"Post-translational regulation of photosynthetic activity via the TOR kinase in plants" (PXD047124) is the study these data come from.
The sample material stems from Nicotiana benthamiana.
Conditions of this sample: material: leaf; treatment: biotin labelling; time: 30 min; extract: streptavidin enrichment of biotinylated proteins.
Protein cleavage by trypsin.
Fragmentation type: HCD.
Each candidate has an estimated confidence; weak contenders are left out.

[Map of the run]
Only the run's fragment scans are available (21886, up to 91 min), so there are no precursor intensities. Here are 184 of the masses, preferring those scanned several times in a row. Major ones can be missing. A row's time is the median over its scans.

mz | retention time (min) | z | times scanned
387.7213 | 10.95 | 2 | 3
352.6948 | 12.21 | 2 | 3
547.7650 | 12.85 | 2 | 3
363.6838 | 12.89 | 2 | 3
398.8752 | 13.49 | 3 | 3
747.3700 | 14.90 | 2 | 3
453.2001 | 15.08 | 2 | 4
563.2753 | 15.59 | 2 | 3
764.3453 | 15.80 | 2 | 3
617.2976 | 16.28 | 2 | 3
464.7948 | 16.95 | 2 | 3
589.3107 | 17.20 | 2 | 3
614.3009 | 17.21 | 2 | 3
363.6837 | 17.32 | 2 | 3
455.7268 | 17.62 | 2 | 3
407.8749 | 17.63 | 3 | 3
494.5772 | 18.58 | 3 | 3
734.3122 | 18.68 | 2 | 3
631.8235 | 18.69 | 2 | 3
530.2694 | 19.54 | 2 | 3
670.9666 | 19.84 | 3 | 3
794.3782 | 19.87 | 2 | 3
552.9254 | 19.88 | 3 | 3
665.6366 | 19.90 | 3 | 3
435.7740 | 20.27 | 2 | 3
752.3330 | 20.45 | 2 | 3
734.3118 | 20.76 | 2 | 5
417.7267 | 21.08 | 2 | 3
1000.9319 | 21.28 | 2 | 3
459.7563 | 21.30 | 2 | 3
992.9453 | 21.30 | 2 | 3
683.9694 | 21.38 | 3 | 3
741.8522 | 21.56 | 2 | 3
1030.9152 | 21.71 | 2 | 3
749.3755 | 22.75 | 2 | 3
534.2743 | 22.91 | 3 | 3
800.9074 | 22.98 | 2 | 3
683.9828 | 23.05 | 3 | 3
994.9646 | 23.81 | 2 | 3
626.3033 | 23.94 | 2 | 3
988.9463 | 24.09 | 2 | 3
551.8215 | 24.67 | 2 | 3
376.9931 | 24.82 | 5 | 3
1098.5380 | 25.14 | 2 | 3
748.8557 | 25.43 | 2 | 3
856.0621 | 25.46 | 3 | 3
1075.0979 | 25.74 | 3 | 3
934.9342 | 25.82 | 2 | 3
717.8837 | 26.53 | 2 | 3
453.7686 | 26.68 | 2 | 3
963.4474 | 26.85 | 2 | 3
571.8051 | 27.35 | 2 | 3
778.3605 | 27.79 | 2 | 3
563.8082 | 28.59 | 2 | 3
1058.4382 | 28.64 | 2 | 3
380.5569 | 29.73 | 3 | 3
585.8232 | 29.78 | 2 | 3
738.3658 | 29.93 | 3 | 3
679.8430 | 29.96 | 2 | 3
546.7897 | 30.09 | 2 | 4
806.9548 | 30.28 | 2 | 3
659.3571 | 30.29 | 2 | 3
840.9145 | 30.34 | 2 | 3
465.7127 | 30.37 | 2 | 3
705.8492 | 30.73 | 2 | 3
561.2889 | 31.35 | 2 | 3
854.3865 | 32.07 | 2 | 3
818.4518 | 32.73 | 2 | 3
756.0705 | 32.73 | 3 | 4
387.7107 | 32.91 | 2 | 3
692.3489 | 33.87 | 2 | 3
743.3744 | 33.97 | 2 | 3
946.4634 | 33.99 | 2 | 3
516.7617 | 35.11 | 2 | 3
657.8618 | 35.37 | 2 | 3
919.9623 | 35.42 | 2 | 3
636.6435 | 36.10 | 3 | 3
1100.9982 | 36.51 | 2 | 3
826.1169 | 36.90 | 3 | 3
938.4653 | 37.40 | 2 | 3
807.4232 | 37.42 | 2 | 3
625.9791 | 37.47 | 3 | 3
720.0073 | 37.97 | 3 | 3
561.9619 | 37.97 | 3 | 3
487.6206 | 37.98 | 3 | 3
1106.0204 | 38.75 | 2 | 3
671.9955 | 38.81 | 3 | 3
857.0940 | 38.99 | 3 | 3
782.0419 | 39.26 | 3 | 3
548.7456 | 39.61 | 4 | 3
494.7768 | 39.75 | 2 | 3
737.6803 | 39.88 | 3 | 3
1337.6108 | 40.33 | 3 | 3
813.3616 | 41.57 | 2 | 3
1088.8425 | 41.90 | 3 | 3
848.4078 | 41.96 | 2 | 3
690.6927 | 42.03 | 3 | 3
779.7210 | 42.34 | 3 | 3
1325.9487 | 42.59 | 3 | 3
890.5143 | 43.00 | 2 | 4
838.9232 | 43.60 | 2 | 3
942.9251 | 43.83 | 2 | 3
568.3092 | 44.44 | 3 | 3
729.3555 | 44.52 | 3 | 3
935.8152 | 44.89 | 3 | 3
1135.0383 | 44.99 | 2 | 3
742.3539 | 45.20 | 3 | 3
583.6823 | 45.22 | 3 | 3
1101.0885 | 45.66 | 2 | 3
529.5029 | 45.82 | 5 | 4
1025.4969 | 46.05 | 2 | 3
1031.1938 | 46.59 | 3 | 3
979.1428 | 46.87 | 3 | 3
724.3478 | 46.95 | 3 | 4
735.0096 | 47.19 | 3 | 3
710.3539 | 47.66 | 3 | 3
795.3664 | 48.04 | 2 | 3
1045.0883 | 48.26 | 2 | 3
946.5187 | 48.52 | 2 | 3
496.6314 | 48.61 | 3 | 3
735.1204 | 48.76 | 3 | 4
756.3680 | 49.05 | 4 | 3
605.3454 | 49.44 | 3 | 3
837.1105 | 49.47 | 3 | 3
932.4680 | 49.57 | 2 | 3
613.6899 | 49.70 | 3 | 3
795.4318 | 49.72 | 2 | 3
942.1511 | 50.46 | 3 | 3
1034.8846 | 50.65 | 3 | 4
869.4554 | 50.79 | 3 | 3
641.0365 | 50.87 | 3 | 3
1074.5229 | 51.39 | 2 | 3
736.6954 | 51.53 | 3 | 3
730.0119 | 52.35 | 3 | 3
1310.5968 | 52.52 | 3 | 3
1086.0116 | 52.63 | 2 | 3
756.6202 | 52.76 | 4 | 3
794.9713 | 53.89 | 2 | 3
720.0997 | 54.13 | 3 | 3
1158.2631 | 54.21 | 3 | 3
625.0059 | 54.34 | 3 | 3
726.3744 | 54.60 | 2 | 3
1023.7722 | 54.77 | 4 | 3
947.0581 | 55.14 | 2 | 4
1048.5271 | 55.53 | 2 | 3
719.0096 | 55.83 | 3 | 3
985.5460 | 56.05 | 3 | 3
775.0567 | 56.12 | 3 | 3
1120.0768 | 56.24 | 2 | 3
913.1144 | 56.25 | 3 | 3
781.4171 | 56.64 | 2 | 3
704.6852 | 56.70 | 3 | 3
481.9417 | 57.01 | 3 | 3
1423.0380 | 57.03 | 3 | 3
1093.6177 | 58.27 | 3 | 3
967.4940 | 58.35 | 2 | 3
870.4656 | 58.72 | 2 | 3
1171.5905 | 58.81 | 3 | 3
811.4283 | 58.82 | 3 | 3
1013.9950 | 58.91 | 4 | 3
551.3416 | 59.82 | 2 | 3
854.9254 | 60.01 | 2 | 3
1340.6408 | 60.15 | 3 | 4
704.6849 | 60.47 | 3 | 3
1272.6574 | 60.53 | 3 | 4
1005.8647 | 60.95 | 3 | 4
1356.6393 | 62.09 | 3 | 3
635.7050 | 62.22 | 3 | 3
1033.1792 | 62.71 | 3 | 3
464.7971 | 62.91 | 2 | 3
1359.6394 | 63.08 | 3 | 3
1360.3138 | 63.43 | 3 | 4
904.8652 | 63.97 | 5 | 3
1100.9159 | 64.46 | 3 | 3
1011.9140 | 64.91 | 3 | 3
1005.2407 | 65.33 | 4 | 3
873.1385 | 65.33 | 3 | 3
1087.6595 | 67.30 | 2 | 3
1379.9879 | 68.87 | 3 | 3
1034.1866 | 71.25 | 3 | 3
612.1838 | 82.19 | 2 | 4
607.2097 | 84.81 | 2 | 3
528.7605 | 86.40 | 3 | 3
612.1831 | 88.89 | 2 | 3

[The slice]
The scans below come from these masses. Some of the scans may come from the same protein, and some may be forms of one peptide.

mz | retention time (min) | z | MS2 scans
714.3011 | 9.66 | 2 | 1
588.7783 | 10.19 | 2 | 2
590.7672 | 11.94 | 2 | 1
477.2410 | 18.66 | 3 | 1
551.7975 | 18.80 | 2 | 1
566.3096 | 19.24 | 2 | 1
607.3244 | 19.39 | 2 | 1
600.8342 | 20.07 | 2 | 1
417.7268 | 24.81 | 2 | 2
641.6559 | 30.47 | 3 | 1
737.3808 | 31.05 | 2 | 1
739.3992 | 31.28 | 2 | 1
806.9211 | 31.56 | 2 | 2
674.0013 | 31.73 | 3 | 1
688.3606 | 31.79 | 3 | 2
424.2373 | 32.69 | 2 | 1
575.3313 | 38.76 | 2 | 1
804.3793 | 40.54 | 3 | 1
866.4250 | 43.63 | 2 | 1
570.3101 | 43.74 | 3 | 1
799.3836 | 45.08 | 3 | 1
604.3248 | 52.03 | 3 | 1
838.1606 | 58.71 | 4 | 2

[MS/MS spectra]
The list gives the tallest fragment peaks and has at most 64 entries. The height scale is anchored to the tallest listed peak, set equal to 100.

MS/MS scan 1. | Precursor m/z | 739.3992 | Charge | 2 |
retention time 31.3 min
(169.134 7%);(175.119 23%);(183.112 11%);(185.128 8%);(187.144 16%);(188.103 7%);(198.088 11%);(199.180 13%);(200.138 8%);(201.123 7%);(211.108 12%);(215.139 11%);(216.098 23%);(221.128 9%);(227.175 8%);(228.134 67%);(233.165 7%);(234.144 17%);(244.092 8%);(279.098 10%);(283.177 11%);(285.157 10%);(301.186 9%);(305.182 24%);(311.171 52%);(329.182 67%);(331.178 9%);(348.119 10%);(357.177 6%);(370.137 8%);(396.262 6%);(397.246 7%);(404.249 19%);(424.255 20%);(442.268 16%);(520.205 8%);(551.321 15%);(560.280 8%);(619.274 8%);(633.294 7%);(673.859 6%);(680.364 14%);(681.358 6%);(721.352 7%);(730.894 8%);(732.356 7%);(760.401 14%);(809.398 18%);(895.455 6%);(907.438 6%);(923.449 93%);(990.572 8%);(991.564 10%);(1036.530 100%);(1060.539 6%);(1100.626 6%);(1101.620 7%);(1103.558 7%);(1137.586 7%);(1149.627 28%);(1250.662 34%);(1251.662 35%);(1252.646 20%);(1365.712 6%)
Best match: INTILNEEFVASK
P(correct): 99%
From: 2-oxoglutarate dehydrogenase, mitochondrial (LOC104244628, A0A1U7YGN8, Nicotiana sylvestris)
Interpreted peaks:
234.14  y2
305.18  y3
404.25  y4
551.32  y5
680.36  y6
809.40  y7
923.45  y8
1036.53  y9
1149.63  y10
1250.66  y11
228.13  b2
329.18  b3
442.27  b4
673.86  y12-H2O^2
211.11  b2-NH3
311.17  b3-H2O
424.26  b4-H2O
200.14  a2
301.19  a3
730.89  precursor-NH3^2
187.14  int TI-CO
188.10  int NT-CO
198.09  int NT-H2O
199.18  int IL-CO
215.14  int TI
216.10  int NT
227.18  int IL
244.09  int NE
357.18  int LNE
520.21  int NEEF
1251.66  y11 isotope

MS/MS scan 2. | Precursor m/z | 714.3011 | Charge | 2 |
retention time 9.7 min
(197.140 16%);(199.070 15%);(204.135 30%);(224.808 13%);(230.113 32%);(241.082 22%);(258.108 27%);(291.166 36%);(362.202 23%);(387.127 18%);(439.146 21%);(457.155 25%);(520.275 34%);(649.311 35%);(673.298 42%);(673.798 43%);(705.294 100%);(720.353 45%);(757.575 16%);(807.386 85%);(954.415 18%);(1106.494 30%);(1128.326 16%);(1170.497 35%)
Best match: QESEM(ox)SAEGTASGK
P(correct): 99%
From: Guanine nucleotide-binding protein subunit beta-like protein (LOC104227796, A0A1U7WMC0, Nicotiana sylvestris)
Interpreted peaks:
204.14  y2
291.17  y3
362.20  y4
520.28  y6
649.31  y7
720.35  y8
807.39  y9
954.42  y10
1170.50  y12
258.11  b2
1106.49  y12-CH4SO
241.08  b2-NH3
457.16  b4-NH3
230.11  a2
705.29  precursor-H2O^2

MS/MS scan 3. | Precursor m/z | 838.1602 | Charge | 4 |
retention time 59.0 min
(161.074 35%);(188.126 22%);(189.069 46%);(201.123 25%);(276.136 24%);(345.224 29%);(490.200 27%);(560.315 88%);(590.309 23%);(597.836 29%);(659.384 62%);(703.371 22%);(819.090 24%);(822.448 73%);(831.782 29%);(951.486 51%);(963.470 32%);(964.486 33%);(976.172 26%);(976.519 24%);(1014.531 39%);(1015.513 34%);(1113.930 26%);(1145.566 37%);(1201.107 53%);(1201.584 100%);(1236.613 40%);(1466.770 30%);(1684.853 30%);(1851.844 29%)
Best match: GMVDSLFQAPTGTGTHHAVLQSYEYVSQGLR
P(correct): 90%
From: Ribulose bisphosphate carboxylase/oxygenase activase 1, chloroplastic (Q40460, Nicotiana tabacum) (or a close relative)
Interpreted peaks:
345.22  y3
560.32  y5
659.38  y6
822.45  y7
951.49  y8
1201.58  y10
1201.11  y22^2
1236.61  y23^2
189.07  b2
490.20  b5
161.07  a2
201.12  int SL
276.14  int FQ

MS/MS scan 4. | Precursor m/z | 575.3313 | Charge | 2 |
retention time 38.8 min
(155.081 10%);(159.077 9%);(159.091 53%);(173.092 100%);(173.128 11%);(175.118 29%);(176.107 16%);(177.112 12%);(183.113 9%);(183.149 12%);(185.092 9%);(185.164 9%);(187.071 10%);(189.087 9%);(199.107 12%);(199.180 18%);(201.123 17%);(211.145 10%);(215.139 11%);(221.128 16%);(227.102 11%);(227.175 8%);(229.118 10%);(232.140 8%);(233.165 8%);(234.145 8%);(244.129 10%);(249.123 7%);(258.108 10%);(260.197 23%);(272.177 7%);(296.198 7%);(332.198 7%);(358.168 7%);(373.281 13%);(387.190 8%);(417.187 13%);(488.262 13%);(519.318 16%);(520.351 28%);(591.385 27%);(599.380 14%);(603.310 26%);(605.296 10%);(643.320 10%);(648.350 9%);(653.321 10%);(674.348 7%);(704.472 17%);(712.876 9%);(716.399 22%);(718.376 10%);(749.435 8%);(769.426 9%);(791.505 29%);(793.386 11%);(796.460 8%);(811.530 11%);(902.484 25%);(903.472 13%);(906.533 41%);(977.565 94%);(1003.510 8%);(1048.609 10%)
Best match: TAADSLAFLLK
P(correct): 99%
From: Carboxypeptidase (LOC104236950, A0A1U7XS46, Nicotiana sylvestris)
Interpreted peaks:
260.20  y2
373.28  y3
520.35  y4
591.39  y5
296.20  y5^2
704.47  y6
791.51  y7
906.53  y8
977.57  y9
1048.61  y10
173.09  b2
244.13  b3
155.08  b2-H2O
258.11  int AAD
332.20  int LAF
387.19  int ADSL

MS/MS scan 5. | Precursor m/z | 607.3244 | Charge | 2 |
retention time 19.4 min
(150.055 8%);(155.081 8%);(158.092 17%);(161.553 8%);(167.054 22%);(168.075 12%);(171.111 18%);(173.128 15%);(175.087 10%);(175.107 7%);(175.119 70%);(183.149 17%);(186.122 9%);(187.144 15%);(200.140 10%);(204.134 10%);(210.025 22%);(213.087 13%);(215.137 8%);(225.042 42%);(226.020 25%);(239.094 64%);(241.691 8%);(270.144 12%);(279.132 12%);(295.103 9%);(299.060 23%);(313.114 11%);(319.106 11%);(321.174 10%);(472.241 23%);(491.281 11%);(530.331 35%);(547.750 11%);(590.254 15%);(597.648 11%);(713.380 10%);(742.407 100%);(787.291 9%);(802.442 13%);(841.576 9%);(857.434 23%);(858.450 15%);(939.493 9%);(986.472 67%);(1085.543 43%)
Best match: KVEDPDLLER
P(correct): 99%
From: ACT domain-containing protein ACR (LOC104238157, A0A1U7XW74, Nicotiana sylvestris)
Interpreted peaks:
175.12  y1
530.33  y4
742.41  y6
857.43  y7
986.47  y8
1085.54  y9
472.24  b4
158.09  y1-NH3
213.09  int DP

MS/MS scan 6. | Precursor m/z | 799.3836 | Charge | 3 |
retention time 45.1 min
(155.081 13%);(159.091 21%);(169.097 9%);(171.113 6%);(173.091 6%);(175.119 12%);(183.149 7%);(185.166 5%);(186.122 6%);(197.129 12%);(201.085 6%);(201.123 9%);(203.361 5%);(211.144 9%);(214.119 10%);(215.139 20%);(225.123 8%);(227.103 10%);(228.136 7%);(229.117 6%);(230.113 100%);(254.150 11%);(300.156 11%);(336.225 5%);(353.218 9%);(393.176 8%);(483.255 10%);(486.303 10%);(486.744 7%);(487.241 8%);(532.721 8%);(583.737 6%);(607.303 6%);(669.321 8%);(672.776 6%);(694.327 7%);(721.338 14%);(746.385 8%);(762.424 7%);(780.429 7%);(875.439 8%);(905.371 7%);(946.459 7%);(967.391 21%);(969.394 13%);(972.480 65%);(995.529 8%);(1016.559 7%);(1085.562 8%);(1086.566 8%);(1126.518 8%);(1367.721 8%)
Best match: FLQM(ox)SDDNPFVIPEMEPTLR with an M+1 precursor
P(correct): 90%
From: 2-oxoglutarate dehydrogenase, mitochondrial (LOC104244628, A0A1U7YGN8, Nicotiana sylvestris)
Interpreted peaks:
175.12  y1
486.30  y4
746.39  y6
972.48  y8
486.74  y8^2
1085.56  y9
967.39  b8
186.12  y3-H2O^2
1086.57  y9 isotope

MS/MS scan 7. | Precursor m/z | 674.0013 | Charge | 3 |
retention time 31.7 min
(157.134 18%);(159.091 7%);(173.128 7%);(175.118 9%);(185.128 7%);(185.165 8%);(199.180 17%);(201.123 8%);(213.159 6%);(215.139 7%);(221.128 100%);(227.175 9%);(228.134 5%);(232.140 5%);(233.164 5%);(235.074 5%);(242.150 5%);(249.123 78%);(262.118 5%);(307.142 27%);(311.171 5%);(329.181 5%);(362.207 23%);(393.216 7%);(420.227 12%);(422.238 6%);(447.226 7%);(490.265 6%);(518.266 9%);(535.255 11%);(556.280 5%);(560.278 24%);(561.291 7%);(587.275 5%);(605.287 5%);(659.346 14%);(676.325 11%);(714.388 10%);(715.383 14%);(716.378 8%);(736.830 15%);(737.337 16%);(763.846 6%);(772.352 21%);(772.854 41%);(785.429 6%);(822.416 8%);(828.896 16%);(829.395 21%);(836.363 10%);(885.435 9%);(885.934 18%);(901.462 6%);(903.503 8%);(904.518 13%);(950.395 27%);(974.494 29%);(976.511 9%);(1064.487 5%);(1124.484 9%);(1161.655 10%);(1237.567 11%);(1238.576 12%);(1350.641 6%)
Best match: M(ox)SLGLPVAATINC(cam)ADNTGAK
P(correct): 90%
From: 60S ribosomal protein L23-like (LOC104230490, A0A1U7WNV2, Nicotiana sylvestris)
Interpreted peaks:
490.27  y5
605.29  y6
676.33  y7
836.36  y8
950.40  y9
235.07  b2
518.27  b5
714.39  b7
785.43  b8
201.12  y2-NH3
587.28  y6-H2O

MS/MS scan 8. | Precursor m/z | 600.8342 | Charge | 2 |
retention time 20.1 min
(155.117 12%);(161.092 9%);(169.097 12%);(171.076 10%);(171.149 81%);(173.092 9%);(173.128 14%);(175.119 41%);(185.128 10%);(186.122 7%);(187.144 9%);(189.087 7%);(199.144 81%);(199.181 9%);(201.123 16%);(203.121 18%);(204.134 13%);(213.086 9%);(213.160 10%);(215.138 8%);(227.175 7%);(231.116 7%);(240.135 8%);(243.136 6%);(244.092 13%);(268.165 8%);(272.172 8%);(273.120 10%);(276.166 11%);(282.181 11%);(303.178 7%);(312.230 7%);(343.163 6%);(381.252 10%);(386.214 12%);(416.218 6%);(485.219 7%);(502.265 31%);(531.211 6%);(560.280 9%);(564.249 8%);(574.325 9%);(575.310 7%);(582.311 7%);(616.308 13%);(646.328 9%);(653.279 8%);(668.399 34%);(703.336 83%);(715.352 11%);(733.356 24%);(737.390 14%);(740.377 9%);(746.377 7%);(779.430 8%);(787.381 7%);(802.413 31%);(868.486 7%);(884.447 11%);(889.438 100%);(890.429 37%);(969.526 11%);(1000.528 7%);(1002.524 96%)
Best match: VVLSVSNPETR
P(correct): 99%
From: ERBB-3 BINDING PROTEIN 1 (LOC104237038, A0A1U7XEV9, Nicotiana sylvestris)
Interpreted peaks:
175.12  y1
276.17  y2
502.27  y4
616.31  y5
703.34  y6
802.41  y7
889.44  y8
1002.52  y9
199.14  b2
312.23  b3
343.16  y6-H2O^2
381.25  b4-H2O
779.43  b8-NH3
171.15  a2
173.13  int LS-CO
201.12  int LS
213.16  int VL

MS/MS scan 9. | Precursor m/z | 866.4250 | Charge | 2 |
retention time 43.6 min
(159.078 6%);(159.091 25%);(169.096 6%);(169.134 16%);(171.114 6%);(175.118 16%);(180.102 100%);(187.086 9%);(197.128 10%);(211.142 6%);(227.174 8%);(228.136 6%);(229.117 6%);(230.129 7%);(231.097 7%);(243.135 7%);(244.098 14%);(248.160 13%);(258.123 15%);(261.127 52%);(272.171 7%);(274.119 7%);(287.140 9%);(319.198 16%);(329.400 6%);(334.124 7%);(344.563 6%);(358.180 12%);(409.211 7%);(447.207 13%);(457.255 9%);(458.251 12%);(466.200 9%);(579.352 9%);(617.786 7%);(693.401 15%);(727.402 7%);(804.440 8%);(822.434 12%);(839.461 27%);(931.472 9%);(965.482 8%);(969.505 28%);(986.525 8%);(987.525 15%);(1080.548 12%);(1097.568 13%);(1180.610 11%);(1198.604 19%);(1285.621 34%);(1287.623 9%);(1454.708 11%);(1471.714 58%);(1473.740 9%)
Best match: LM(ox)WSTQFENFLATK
P(correct): 99%
From: 2-oxoglutarate dehydrogenase, mitochondrial (LOC104244628, A0A1U7YGN8, Nicotiana sylvestris)
Interpreted peaks:
248.16  y2
319.20  y3
579.35  y5
693.40  y6
822.43  y7
969.51  y8
1097.57  y9
1198.60  y10
1285.62  y11
1471.71  y12
261.13  b2
447.21  b3
804.44  y7-H2O
1080.55  y9-NH3
1180.61  y10-H2O
1454.71  y12-NH3
197.13  b2-CH4SO
274.12  int WS
334.12  int M(ox)W
159.09  imm(W)

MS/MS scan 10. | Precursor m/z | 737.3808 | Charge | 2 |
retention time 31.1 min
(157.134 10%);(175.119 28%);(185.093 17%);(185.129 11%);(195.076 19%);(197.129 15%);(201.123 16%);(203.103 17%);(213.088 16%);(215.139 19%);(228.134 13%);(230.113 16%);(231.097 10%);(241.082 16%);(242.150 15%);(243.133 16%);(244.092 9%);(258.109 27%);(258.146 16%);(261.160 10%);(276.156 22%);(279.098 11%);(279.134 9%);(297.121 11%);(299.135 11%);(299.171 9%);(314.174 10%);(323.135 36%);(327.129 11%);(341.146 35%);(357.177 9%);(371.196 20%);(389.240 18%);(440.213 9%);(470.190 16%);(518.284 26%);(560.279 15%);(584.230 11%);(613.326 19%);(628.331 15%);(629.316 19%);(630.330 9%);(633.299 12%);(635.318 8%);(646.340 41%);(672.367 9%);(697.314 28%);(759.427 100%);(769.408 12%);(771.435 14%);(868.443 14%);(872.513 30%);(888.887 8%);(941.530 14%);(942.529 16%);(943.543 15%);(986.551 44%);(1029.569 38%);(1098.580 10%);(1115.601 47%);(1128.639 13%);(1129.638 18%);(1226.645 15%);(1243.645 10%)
Best match: ETQENILQEIEK
P(correct): 90%
From: alpha-amylase (LOC104211051, A0A1U7UVX5, Nicotiana sylvestris)
Interpreted peaks:
276.16  y2
389.24  y3
518.28  y4
646.34  y5
759.43  y6
872.51  y7
986.55  y8
1115.60  y9
1243.65  y10
231.10  b2
258.15  y2-H2O
628.33  y5-H2O
629.32  y5-NH3
1098.58  y9-NH3
1226.65  y10-NH3
613.33  y10-H2O^2
213.09  b2-H2O
341.15  b3-H2O
470.19  b4-H2O
584.23  b5-H2O
697.31  b6-H2O
203.10  a2
215.14  int EI-CO
228.13  int NI
230.11  int TQ
242.15  int LQ
243.13  int EI
244.09  int EN
258.11  int QE
357.18  int ENI
371.20  int LQE

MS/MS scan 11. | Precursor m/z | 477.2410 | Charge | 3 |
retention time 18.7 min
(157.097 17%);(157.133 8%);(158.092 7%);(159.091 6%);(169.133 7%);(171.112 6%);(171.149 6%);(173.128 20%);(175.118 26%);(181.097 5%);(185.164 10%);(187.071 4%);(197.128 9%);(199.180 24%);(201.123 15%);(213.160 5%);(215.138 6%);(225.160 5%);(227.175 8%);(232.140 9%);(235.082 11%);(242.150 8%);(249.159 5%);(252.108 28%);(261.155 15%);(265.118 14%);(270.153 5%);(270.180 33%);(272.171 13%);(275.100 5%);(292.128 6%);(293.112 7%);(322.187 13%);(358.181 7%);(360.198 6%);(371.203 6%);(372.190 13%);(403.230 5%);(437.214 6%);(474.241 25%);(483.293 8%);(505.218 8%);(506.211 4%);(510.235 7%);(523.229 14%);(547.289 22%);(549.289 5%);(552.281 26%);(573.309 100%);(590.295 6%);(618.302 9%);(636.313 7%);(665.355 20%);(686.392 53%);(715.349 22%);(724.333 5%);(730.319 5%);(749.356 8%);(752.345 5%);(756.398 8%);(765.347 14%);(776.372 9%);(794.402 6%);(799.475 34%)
Best match: NHPSSLEIYQNK
P(correct): 99%
From: a variant or close relative of 2-oxoglutarate dehydrogenase, mitochondrial (LOC104244628, A0A1U7YGN8, Nicotiana sylvestris)
Interpreted peaks:
261.16  y2
552.28  y4
665.36  y5
794.40  y6
252.11  b2
523.23  b5
636.31  b6
765.35  b7
371.20  y3-H2O
372.19  y3-NH3
235.08  b2-NH3
505.22  b5-H2O
618.30  b6-H2O

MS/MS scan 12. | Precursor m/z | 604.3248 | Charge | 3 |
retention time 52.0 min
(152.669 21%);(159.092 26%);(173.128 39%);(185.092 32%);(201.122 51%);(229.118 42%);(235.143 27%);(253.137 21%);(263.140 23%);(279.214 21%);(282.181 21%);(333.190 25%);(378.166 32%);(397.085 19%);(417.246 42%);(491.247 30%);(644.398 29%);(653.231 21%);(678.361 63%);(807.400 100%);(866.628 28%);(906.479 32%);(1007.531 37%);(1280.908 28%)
Best match: LDYVLSLTVENFLER
P(correct): 99%
From: 40S ribosomal protein S9-2-like (LOC104244773, A0A1U7YIB0, Nicotiana sylvestris)
Interpreted peaks:
417.25  y3
678.36  y5
807.40  y6
906.48  y7
1007.53  y8
229.12  b2
491.25  b4
201.12  a2
235.14  int YV-CO
263.14  int YV
378.17  int DYV

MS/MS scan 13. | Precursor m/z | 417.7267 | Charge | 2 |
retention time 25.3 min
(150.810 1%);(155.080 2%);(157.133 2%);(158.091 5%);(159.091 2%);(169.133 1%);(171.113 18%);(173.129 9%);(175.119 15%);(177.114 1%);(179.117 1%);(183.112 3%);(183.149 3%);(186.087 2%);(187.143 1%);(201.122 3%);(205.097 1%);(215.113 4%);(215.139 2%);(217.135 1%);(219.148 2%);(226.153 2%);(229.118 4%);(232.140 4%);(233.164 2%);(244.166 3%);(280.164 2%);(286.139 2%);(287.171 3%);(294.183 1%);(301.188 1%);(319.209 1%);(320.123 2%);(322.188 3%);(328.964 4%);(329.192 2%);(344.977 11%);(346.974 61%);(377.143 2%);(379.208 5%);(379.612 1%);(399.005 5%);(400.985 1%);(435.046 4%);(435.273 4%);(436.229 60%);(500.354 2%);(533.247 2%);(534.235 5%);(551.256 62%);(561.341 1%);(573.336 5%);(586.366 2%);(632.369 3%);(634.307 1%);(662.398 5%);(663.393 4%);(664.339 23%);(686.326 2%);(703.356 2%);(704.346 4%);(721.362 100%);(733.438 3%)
Best match: IGDNLFR
P(correct): 20%
Alternative assignments: GIDNLFR (confidence 15%); GLDNIFR (confidence 15%)
Interpreted peaks, taking the likeliest candidate:
175.12  y1
322.19  y2
435.27  y3
664.34  y5
721.36  y6
171.11  b2
286.14  b3
158.09  y1-NH3
703.36  y6-H2O

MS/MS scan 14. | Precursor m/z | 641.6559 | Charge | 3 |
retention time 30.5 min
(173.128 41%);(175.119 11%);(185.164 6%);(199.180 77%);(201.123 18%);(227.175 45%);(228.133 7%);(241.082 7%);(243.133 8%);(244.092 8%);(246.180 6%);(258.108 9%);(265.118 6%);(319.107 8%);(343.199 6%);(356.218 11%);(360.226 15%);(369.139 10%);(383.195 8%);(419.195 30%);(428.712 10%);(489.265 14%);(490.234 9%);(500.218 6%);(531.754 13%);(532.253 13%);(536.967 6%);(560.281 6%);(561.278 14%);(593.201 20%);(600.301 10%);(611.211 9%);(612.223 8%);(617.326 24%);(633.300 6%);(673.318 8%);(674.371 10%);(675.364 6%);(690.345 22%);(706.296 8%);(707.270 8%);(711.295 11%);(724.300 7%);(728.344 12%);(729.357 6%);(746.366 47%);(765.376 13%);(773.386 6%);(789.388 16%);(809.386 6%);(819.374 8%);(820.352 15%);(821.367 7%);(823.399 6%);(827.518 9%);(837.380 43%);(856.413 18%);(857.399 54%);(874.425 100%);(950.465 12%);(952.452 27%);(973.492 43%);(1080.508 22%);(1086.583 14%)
Best match: LLEYGNM(ox)LVQEQENVK
P(correct): 99%
From: Ribulose bisphosphate carboxylase/oxygenase activase 1, chloroplastic (Q40460, Nicotiana tabacum) (or a close relative)
Interpreted peaks:
246.18  y2
360.23  y3
489.27  y4
617.33  y5
746.37  y6
874.43  y7
973.49  y8
1086.58  y9
227.18  b2
356.22  b3
690.35  b6
837.38  b7
950.47  b8
343.20  y3-NH3
600.30  y5-NH3
856.41  y7-H2O
857.40  y7-NH3
428.71  y7-H2O^2
673.32  b6-NH3
773.39  b7-CH4SO
819.37  b7-H2O
820.35  b7-NH3
199.18  a2
809.39  a7
228.13  int VQ
243.13  int LE
244.09  int EN
258.11  int QE
319.11  int GNM(ox)

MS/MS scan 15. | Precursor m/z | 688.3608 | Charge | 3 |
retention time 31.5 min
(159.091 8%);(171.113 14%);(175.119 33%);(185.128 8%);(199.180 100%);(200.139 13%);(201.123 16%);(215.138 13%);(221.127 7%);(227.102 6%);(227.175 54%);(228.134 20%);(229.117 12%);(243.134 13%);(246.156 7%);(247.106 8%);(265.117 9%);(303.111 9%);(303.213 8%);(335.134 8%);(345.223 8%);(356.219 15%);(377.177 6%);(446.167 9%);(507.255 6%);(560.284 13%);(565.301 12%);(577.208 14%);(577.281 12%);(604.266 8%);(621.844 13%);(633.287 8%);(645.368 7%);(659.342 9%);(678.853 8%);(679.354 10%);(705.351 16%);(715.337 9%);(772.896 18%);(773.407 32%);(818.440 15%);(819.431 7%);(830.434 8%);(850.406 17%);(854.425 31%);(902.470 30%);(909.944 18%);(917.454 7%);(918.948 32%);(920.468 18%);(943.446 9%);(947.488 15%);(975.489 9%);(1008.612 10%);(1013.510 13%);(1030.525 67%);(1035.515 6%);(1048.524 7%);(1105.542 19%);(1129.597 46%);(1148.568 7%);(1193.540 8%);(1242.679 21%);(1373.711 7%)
Best match: LLEYGNMLVQEQENVKR
P(correct): 99%
From: Ribulose bisphosphate carboxylase/oxygenase activase 1, chloroplastic (Q40460, Nicotiana tabacum) (or a close relative)
Interpreted peaks:
175.12  y1
303.21  y2
645.37  y5
902.47  y7
1030.53  y8
1129.60  y9
565.30  y9^2
1242.68  y10
621.84  y10^2
1373.71  y11
772.90  y13^2
854.43  y14^2
918.95  y15^2
975.49  y16^2
227.18  b2
356.22  b3
1013.51  y8-NH3
507.26  y8-NH3^2
678.85  y11-NH3^2
909.94  y15-H2O^2
199.18  a2
200.14  int VQ-CO
215.14  int LE-CO
228.13  int VQ
243.13  int LE
303.11  int GNM
335.13  int YGN
679.35  y11-NH3^2 isotope

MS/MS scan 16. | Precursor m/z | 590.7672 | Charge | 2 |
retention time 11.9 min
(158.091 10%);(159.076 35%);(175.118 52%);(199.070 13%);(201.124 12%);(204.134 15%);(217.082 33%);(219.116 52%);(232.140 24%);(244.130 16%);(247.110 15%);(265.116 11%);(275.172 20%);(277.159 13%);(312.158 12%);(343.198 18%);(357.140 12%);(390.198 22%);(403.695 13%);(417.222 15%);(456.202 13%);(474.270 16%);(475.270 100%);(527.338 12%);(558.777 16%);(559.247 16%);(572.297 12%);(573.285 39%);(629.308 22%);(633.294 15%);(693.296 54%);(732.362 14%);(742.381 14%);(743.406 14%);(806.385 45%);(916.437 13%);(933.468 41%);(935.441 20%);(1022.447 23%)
Best match: SASELEM(ox)QGGR
P(correct): 99%
From: Uncharacterized protein LOC104238095 (LOC104238095, A0A1U7XIH5, Nicotiana sylvestris)
Interpreted peaks:
175.12  y1
232.14  y2
417.22  y4
693.30  y6
806.39  y7
403.70  y7^2
935.44  y8
1022.45  y9
159.08  b2
158.09  y1-NH3
742.38  y7-CH4SO
357.14  b4-H2O

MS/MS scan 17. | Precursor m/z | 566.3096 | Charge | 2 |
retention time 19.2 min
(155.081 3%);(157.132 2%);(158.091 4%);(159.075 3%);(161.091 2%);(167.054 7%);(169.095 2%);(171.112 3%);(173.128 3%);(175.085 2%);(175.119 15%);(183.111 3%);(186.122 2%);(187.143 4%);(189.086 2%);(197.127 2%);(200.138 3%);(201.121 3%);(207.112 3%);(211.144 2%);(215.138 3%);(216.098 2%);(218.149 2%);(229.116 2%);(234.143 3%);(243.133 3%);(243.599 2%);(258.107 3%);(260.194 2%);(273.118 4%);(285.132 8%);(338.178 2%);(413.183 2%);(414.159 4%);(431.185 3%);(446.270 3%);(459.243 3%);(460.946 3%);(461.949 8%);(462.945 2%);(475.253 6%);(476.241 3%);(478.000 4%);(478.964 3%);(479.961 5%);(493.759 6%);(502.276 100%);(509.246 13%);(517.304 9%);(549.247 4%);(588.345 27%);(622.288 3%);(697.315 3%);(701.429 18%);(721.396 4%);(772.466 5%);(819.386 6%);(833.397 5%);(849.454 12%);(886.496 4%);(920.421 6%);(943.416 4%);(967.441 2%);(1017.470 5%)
Best match: ASSNALAAASLR
P(correct): 99%
From: DNA gyrase subunit A, chloroplastic/mitochondrial (GYRA, Q5YLB5, Nicotiana benthamiana)
Interpreted peaks:
175.12  y1
446.27  y4
517.30  y5
588.35  y6
701.43  y7
772.47  y8
886.50  y9
159.08  b2
431.19  b5
158.09  y1-NH3
413.18  b5-H2O
414.16  b5-NH3
273.12  int SNA

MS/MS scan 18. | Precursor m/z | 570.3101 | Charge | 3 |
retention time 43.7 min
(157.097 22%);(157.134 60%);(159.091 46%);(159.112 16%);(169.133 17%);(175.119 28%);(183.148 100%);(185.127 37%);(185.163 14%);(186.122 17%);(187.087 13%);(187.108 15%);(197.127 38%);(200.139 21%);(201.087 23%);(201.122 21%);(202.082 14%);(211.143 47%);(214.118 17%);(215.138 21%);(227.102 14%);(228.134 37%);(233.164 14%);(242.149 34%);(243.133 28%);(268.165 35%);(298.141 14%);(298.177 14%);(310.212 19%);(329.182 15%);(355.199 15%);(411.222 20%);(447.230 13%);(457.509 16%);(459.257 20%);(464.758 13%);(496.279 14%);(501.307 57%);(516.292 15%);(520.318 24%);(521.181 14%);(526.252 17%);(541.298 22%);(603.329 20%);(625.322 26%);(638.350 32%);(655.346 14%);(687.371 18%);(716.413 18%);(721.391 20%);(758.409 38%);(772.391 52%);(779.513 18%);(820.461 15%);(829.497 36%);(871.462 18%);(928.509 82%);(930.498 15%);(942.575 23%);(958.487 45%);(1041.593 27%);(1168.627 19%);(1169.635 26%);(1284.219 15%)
Best match: AIGVAEPLSVFVDTYK
P(correct): 99%
From: S-adenosylmethionine synthase 1 (SAMS1, Q9M7K8, Nicotiana tabacum) (or a close relative)
Interpreted peaks:
411.22  y3
526.25  y4
625.32  y5
772.39  y6
871.46  y7
958.49  y8
1168.63  y10
185.13  b2
242.15  b3
541.30  b6
638.35  b7
820.46  b9-H2O
157.13  a2
228.13  int GVA
298.14  int AEP
298.18  int PLS
1169.64  y10 isotope

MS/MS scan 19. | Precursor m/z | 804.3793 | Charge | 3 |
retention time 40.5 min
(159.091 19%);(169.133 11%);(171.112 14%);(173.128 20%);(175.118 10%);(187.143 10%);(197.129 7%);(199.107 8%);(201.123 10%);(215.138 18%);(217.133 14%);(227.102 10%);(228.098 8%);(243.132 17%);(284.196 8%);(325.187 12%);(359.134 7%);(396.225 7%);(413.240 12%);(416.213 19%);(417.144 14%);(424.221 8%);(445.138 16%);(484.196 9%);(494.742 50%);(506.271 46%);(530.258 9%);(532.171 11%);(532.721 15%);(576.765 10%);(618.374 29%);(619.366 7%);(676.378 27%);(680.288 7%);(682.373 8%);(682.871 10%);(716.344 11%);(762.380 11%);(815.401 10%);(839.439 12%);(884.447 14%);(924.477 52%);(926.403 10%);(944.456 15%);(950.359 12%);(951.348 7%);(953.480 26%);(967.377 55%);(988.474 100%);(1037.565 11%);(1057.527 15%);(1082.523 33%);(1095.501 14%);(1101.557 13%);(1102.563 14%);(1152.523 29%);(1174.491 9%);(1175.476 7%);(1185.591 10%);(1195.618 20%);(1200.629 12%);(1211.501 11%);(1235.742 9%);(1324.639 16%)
Best match: FLQM(ox)SDDNPFVIPEM(ox)EPTLR
P(correct): 90%
From: 2-oxoglutarate dehydrogenase, mitochondrial (LOC104244628, A0A1U7YGN8, Nicotiana sylvestris)
Interpreted peaks:
175.12  y1
762.38  y6
988.47  y8
494.74  y8^2
1101.56  y9
1200.63  y10
967.38  b8
1211.50  b10
924.48  y8-CH4SO
1037.57  y9-CH4SO
950.36  b8-NH3
1102.56  y9 isotope
Likely also present: AVIELENYGLPFSR, charge 2, m/z 804.43; its peaks: b2 171.11, b3 284.20, b4 413.24, y4 506.27, y6 676.38, y7 839.44, y8 953.48, y9 1082.52

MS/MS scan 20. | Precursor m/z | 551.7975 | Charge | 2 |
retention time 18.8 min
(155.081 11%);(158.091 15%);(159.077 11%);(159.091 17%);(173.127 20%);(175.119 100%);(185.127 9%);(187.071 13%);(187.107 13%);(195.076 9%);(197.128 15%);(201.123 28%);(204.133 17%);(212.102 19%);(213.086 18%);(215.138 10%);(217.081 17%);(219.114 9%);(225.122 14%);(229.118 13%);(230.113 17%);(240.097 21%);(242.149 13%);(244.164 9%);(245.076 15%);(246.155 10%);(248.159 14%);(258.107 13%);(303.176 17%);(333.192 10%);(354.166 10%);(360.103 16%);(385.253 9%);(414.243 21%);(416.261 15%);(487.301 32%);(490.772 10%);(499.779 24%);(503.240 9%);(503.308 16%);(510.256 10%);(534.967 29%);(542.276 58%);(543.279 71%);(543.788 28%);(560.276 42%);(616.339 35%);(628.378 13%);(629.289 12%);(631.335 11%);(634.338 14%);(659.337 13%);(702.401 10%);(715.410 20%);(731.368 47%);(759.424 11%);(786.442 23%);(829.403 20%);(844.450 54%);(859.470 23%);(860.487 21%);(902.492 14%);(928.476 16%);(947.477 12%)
Best match: RDEVESLVR
P(correct): 95%
From: Glycosyltransferase (LOC104225609, A0A1U7WM64, Nicotiana sylvestris)
Interpreted peaks:
175.12  y1
629.29  b5
829.40  b7
928.48  b8
158.09  y1-NH3
543.28  precursor-NH3^2

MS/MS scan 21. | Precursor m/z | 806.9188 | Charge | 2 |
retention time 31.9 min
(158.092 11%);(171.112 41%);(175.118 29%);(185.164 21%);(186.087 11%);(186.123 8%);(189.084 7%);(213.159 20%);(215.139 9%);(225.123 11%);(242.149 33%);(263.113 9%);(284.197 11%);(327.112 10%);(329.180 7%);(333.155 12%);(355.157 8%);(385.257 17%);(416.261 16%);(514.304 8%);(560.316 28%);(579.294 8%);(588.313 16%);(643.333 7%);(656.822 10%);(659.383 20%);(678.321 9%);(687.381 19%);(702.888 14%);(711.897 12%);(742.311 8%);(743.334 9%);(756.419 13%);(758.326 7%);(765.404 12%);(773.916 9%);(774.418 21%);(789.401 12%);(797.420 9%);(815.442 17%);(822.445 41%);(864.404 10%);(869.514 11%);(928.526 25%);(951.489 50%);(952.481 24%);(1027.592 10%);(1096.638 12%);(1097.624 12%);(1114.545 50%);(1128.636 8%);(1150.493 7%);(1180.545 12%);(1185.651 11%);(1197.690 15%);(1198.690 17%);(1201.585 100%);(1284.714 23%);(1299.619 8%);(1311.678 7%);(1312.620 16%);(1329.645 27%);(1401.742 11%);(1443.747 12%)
Against scan 3, this peptide measures about 1736.79 Da lighter. Recurring here: that scan's y5, y6, y7, y8 and y10.
Best match: AVLQSYEYVSQGLR
P(correct): 99%
From: Ribulose bisphosphate carboxylase/oxygenase activase 1, chloroplastic (Q40460, Nicotiana tabacum) (or a close relative)
Interpreted peaks:
175.12  y1
560.32  y5
659.38  y6
822.45  y7
951.49  y8
1114.55  y9
1201.59  y10
1329.65  y11
171.11  b2
284.20  b3
158.09  y1-NH3
1312.62  y11-NH3
185.16  int VL-CO
186.09  int QG
213.16  int VL
242.15  int LQ
329.18  int LQS

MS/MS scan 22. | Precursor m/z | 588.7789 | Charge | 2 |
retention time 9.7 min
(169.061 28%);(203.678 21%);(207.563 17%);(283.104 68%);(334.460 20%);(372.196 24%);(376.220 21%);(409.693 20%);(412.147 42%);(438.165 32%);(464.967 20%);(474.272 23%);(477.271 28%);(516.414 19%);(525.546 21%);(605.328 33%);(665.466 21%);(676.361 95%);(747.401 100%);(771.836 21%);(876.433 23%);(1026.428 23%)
Best match: EGNEAAQTAASK
P(correct): 99%
From: Oxalate--CoA ligase (LOC104248506, A0A1U7YM71, Nicotiana sylvestris)
Interpreted peaks:
376.22  y4
477.27  y5
605.33  y6
676.36  y7
747.40  y8
876.43  y9
169.06  b2-H2O
283.10  b3-H2O
412.15  b4-H2O

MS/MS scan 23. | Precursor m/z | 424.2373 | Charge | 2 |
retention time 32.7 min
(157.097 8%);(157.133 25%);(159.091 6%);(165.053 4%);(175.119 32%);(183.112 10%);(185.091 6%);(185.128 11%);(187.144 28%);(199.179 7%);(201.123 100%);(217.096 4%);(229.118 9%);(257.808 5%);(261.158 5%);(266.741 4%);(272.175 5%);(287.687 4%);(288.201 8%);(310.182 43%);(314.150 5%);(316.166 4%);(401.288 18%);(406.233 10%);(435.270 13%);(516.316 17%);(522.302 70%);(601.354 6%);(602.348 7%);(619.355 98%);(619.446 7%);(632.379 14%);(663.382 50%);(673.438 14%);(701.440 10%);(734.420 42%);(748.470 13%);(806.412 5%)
Best match: DLPSFLR
P(correct): 90%
Alternative assignments: DLPSFIR (confidence 5%)
The I/L forms fit the peaks equally well.
From: Glycosyltransferase (LOC104225609, A0A1U7WM64, Nicotiana sylvestris)
Interpreted peaks, taking the likeliest candidate:
175.12  y1
288.20  y2
435.27  y3
522.30  y4
619.36  y5
310.18  y5^2
229.12  b2
201.12  a2
157.10  int PS-CO
185.09  int PS
261.16  int FL

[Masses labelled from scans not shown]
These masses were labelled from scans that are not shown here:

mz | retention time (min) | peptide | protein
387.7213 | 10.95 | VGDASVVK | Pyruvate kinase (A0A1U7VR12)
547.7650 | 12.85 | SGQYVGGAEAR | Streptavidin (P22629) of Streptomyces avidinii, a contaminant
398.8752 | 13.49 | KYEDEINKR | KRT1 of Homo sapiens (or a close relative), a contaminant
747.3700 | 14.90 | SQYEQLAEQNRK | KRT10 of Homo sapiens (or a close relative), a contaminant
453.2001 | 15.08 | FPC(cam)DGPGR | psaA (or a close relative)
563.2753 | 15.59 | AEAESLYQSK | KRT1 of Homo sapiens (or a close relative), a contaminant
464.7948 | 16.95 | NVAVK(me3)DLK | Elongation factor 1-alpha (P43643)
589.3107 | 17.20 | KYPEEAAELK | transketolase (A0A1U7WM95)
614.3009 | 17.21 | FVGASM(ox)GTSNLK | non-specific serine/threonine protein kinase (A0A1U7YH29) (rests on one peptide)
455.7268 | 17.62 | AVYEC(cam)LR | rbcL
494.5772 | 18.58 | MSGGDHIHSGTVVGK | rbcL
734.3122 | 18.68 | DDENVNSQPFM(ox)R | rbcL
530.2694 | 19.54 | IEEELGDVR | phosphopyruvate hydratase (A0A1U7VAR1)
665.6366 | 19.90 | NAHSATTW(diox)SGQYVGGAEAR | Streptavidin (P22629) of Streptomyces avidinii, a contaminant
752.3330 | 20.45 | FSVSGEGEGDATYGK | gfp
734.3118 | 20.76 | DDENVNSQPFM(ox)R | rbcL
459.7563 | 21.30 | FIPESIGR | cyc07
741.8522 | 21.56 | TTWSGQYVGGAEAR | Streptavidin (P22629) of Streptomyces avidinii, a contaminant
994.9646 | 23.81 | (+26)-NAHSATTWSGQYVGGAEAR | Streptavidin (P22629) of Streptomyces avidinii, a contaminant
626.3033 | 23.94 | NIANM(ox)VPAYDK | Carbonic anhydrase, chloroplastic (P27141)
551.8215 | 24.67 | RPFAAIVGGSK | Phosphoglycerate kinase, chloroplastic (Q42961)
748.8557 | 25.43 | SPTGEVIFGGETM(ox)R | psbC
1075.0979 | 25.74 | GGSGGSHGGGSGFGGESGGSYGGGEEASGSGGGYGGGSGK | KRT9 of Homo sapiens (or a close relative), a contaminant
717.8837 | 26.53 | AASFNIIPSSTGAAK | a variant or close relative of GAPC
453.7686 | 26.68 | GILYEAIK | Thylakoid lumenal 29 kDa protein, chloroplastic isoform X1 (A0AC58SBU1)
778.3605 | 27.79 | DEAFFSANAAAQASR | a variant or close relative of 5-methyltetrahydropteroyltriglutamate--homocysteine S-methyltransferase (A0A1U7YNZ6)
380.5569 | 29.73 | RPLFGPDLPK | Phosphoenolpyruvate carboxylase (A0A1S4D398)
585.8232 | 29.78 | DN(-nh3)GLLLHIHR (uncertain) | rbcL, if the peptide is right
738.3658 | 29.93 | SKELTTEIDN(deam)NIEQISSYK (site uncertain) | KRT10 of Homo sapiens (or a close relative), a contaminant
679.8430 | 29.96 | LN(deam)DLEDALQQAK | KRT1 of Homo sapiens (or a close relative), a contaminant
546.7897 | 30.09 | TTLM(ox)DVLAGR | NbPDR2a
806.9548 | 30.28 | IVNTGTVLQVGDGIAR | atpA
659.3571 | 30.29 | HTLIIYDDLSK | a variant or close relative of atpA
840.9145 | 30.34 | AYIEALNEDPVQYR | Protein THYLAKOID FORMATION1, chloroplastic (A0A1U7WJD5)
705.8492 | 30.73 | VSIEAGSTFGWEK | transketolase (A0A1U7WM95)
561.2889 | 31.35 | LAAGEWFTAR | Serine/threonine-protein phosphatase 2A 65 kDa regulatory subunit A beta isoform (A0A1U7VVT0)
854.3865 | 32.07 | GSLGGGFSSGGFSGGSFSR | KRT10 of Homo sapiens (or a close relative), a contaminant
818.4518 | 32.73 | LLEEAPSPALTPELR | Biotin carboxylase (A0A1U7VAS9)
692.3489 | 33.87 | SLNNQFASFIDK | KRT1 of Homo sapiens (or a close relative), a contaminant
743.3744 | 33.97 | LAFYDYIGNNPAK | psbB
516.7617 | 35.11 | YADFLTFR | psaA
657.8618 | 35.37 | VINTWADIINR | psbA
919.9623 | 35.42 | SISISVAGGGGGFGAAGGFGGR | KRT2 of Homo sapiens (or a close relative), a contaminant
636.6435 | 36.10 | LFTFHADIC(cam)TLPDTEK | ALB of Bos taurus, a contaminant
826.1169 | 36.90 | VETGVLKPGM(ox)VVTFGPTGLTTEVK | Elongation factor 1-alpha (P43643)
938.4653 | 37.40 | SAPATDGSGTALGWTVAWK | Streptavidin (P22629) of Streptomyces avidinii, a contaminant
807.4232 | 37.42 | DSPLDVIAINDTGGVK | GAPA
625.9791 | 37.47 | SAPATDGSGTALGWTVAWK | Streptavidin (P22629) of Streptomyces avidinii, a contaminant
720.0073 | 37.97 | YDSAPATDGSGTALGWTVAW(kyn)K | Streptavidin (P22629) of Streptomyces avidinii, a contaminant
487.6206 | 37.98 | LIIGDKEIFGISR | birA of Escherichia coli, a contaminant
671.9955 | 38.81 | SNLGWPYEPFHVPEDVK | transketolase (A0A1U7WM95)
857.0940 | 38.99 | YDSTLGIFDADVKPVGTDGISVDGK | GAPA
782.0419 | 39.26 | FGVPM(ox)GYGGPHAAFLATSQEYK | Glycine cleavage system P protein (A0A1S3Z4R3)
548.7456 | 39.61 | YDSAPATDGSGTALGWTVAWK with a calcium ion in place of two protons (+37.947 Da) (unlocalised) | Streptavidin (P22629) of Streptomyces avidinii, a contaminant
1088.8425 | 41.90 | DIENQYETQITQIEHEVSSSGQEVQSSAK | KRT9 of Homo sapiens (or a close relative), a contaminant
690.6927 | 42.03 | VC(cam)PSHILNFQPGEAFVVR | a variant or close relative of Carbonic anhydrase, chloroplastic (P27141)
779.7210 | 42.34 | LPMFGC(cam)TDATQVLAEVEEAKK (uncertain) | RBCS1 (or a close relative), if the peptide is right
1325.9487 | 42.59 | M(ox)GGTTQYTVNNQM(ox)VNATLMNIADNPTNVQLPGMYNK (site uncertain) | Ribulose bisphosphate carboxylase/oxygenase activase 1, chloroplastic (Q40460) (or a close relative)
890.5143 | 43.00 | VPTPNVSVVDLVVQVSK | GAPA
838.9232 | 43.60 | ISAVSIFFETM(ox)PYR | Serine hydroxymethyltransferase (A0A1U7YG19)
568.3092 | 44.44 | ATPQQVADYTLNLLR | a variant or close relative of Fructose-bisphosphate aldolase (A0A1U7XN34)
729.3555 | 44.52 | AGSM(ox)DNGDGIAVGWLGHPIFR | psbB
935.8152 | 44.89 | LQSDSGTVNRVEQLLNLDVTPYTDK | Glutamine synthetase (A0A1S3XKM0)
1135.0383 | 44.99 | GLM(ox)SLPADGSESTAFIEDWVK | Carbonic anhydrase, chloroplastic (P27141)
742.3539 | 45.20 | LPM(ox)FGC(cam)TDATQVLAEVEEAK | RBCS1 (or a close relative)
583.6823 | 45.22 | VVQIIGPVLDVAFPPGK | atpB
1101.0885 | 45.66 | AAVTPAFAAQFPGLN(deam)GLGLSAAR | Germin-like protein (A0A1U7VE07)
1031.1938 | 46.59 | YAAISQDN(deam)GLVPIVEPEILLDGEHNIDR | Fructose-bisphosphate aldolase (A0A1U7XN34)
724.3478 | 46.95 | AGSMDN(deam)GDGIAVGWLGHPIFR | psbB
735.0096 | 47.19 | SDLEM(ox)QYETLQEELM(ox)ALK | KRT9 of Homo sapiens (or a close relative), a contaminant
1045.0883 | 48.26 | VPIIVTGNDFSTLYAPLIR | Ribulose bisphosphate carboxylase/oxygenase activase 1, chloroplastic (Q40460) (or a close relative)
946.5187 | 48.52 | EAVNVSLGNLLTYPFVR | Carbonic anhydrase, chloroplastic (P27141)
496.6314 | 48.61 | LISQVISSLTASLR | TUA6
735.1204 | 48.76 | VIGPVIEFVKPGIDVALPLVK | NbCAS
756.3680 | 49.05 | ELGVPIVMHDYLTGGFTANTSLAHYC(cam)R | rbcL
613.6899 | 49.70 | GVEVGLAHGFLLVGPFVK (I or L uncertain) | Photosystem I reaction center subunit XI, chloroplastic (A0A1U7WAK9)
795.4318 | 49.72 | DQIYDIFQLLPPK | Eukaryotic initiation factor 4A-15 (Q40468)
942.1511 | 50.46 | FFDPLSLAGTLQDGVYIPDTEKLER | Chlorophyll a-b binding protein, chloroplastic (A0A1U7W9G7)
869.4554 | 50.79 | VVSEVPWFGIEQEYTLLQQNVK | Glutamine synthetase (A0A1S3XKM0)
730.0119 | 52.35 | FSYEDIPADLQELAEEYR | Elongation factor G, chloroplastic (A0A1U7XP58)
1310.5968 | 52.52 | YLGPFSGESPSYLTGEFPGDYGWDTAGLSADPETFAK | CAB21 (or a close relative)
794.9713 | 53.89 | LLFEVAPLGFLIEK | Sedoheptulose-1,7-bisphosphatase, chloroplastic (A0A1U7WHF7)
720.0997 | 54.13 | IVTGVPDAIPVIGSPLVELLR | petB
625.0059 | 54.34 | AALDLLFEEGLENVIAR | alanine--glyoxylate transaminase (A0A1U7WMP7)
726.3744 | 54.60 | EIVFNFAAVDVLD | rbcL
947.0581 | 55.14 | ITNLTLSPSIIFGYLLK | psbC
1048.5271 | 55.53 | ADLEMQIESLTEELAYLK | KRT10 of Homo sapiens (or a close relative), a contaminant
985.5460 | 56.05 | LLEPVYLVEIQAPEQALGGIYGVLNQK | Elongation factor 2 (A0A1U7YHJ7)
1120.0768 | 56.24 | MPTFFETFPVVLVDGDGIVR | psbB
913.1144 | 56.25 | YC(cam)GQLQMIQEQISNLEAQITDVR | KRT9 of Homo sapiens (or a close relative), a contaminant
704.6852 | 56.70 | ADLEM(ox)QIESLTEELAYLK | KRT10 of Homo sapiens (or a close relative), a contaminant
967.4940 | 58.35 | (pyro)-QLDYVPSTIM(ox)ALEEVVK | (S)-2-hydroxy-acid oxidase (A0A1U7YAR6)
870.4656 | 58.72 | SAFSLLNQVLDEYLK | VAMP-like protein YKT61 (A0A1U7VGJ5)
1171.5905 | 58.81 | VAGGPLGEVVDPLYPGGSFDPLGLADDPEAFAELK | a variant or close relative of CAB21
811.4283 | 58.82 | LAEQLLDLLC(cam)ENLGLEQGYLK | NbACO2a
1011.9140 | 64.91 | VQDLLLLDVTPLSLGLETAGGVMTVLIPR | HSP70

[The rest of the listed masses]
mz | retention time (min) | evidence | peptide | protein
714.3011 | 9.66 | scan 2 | QESEM(ox)SAEGTASGK | Guanine nucleotide-binding protein subunit beta-like protein (A0A1U7WMC0)
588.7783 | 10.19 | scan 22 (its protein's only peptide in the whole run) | EGNEAAQTAASK | Oxalate--CoA ligase (A0A1U7YM71) (rests on one peptide)
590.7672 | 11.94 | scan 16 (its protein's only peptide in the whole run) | SASELEM(ox)QGGR | Uncharacterized protein LOC104238095 (A0A1U7XIH5) (rests on one peptide)
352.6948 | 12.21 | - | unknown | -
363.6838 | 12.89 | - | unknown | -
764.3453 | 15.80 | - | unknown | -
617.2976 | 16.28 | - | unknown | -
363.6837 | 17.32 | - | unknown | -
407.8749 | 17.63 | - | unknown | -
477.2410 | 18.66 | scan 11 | NHPSSLEIYQNK | a variant or close relative of 2-oxoglutarate dehydrogenase, mitochondrial (A0A1U7YGN8)
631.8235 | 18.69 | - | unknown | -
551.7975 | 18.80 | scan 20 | RDEVESLVR | Glycosyltransferase (A0A1U7WM64)
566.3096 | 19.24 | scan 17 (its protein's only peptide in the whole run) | ASSNALAAASLR | GYRA (rests on one peptide)
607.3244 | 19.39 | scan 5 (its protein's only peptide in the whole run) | KVEDPDLLER | ACT domain-containing protein ACR (A0A1U7XW74) (rests on one peptide)
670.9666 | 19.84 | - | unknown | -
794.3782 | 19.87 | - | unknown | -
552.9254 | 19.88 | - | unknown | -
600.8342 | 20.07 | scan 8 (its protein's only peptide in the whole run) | VVLSVSNPETR | ERBB-3 BINDING PROTEIN 1 (A0A1U7XEV9) (rests on one peptide)
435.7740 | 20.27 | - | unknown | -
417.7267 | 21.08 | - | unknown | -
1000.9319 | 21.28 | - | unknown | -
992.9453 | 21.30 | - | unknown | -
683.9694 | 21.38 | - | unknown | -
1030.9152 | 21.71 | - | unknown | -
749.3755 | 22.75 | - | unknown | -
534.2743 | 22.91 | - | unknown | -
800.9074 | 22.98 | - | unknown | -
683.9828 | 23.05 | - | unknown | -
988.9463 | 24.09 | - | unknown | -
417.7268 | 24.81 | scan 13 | IGDNLFR (only a guess) | -
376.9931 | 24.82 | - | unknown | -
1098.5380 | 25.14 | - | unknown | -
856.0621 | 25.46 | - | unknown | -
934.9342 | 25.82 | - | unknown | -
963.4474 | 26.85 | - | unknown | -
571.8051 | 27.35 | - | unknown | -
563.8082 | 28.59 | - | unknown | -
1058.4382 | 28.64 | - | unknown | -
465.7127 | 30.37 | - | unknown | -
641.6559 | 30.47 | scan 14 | LLEYGNM(ox)LVQEQENVK | Ribulose bisphosphate carboxylase/oxygenase activase 1, chloroplastic (Q40460) (or a close relative)
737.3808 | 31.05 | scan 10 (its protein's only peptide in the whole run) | ETQENILQEIEK | alpha-amylase (A0A1U7UVX5) (rests on one peptide)
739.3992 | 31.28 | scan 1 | INTILNEEFVASK | 2-oxoglutarate dehydrogenase, mitochondrial (A0A1U7YGN8)
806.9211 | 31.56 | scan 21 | AVLQSYEYVSQGLR | Ribulose bisphosphate carboxylase/oxygenase activase 1, chloroplastic (Q40460) (or a close relative)
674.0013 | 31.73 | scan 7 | M(ox)SLGLPVAATINC(cam)ADNTGAK | 60S ribosomal protein L23-like (A0A1U7WNV2)
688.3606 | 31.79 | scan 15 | LLEYGNMLVQEQENVKR | Ribulose bisphosphate carboxylase/oxygenase activase 1, chloroplastic (Q40460) (or a close relative)
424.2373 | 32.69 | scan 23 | DLPSFLR | Glycosyltransferase (A0A1U7WM64)
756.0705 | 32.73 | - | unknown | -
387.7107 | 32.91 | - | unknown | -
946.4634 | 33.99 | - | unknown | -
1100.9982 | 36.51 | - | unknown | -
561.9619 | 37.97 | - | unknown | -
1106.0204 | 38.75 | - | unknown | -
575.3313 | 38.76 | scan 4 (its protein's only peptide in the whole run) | TAADSLAFLLK | Carboxypeptidase (A0A1U7XS46) (rests on one peptide)
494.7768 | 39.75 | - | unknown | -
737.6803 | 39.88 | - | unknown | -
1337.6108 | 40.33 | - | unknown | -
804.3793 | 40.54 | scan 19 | FLQM(ox)SDDNPFVIPEM(ox)EPTLR | 2-oxoglutarate dehydrogenase, mitochondrial (A0A1U7YGN8)
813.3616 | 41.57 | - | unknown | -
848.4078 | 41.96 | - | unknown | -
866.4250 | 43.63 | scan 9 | LM(ox)WSTQFENFLATK | 2-oxoglutarate dehydrogenase, mitochondrial (A0A1U7YGN8)
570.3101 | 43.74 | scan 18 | AIGVAEPLSVFVDTYK | SAMS1 (or a close relative)
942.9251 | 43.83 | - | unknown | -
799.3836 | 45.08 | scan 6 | FLQM(ox)SDDNPFVIPEMEPTLR with an M+1 precursor | 2-oxoglutarate dehydrogenase, mitochondrial (A0A1U7YGN8)
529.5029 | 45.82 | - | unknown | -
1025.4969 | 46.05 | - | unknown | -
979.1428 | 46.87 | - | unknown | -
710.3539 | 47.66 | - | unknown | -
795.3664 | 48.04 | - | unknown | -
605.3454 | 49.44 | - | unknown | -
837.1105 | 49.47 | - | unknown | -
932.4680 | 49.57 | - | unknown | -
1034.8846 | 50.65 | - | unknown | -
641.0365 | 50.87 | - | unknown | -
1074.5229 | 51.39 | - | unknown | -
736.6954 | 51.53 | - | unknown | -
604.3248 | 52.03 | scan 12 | LDYVLSLTVENFLER | 40S ribosomal protein S9-2-like (A0A1U7YIB0)
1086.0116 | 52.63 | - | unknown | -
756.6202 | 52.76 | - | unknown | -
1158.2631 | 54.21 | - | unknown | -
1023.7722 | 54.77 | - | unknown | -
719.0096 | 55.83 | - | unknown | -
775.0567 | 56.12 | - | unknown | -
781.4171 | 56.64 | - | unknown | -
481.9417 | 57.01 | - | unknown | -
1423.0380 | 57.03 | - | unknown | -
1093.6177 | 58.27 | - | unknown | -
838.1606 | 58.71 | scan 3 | GMVDSLFQAPTGTGTHHAVLQSYEYVSQGLR | Ribulose bisphosphate carboxylase/oxygenase activase 1, chloroplastic (Q40460) (or a close relative)
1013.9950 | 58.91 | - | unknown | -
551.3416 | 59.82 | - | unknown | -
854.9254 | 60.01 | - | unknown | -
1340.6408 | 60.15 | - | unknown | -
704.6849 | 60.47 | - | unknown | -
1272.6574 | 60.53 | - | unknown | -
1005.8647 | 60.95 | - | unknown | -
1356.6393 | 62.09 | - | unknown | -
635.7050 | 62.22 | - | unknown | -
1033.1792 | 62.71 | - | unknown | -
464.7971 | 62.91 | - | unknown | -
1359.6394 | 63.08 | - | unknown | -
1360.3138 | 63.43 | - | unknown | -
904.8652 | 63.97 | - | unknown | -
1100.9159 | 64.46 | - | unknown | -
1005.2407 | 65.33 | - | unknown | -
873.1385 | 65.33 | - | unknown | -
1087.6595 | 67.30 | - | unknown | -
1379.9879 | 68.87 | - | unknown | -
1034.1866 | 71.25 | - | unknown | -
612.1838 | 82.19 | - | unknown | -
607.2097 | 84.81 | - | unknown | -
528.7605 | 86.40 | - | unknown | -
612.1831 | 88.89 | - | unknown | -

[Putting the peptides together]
- Scans 1, 6, 9, 11 and 19: 4 peptides of 2-oxoglutarate dehydrogenase, mitochondrial (LOC104244628, A0A1U7YGN8, Nicotiana sylvestris) or of its close relatives.
- Scans 3, 14, 15 and 21: 4 peptides of Ribulose bisphosphate carboxylase/oxygenase activase 1, chloroplastic (Q40460, Nicotiana tabacum). These scans cover residues 94-124 and 397-413 of its 442 residues. Each could also come from a close relative.
- Scans 20 and 23: 2 peptides of Glycosyltransferase (LOC104225609, A0A1U7WM64, Nicotiana sylvestris). These scans cover residues 200-206 and 427-435 of its 485 residues.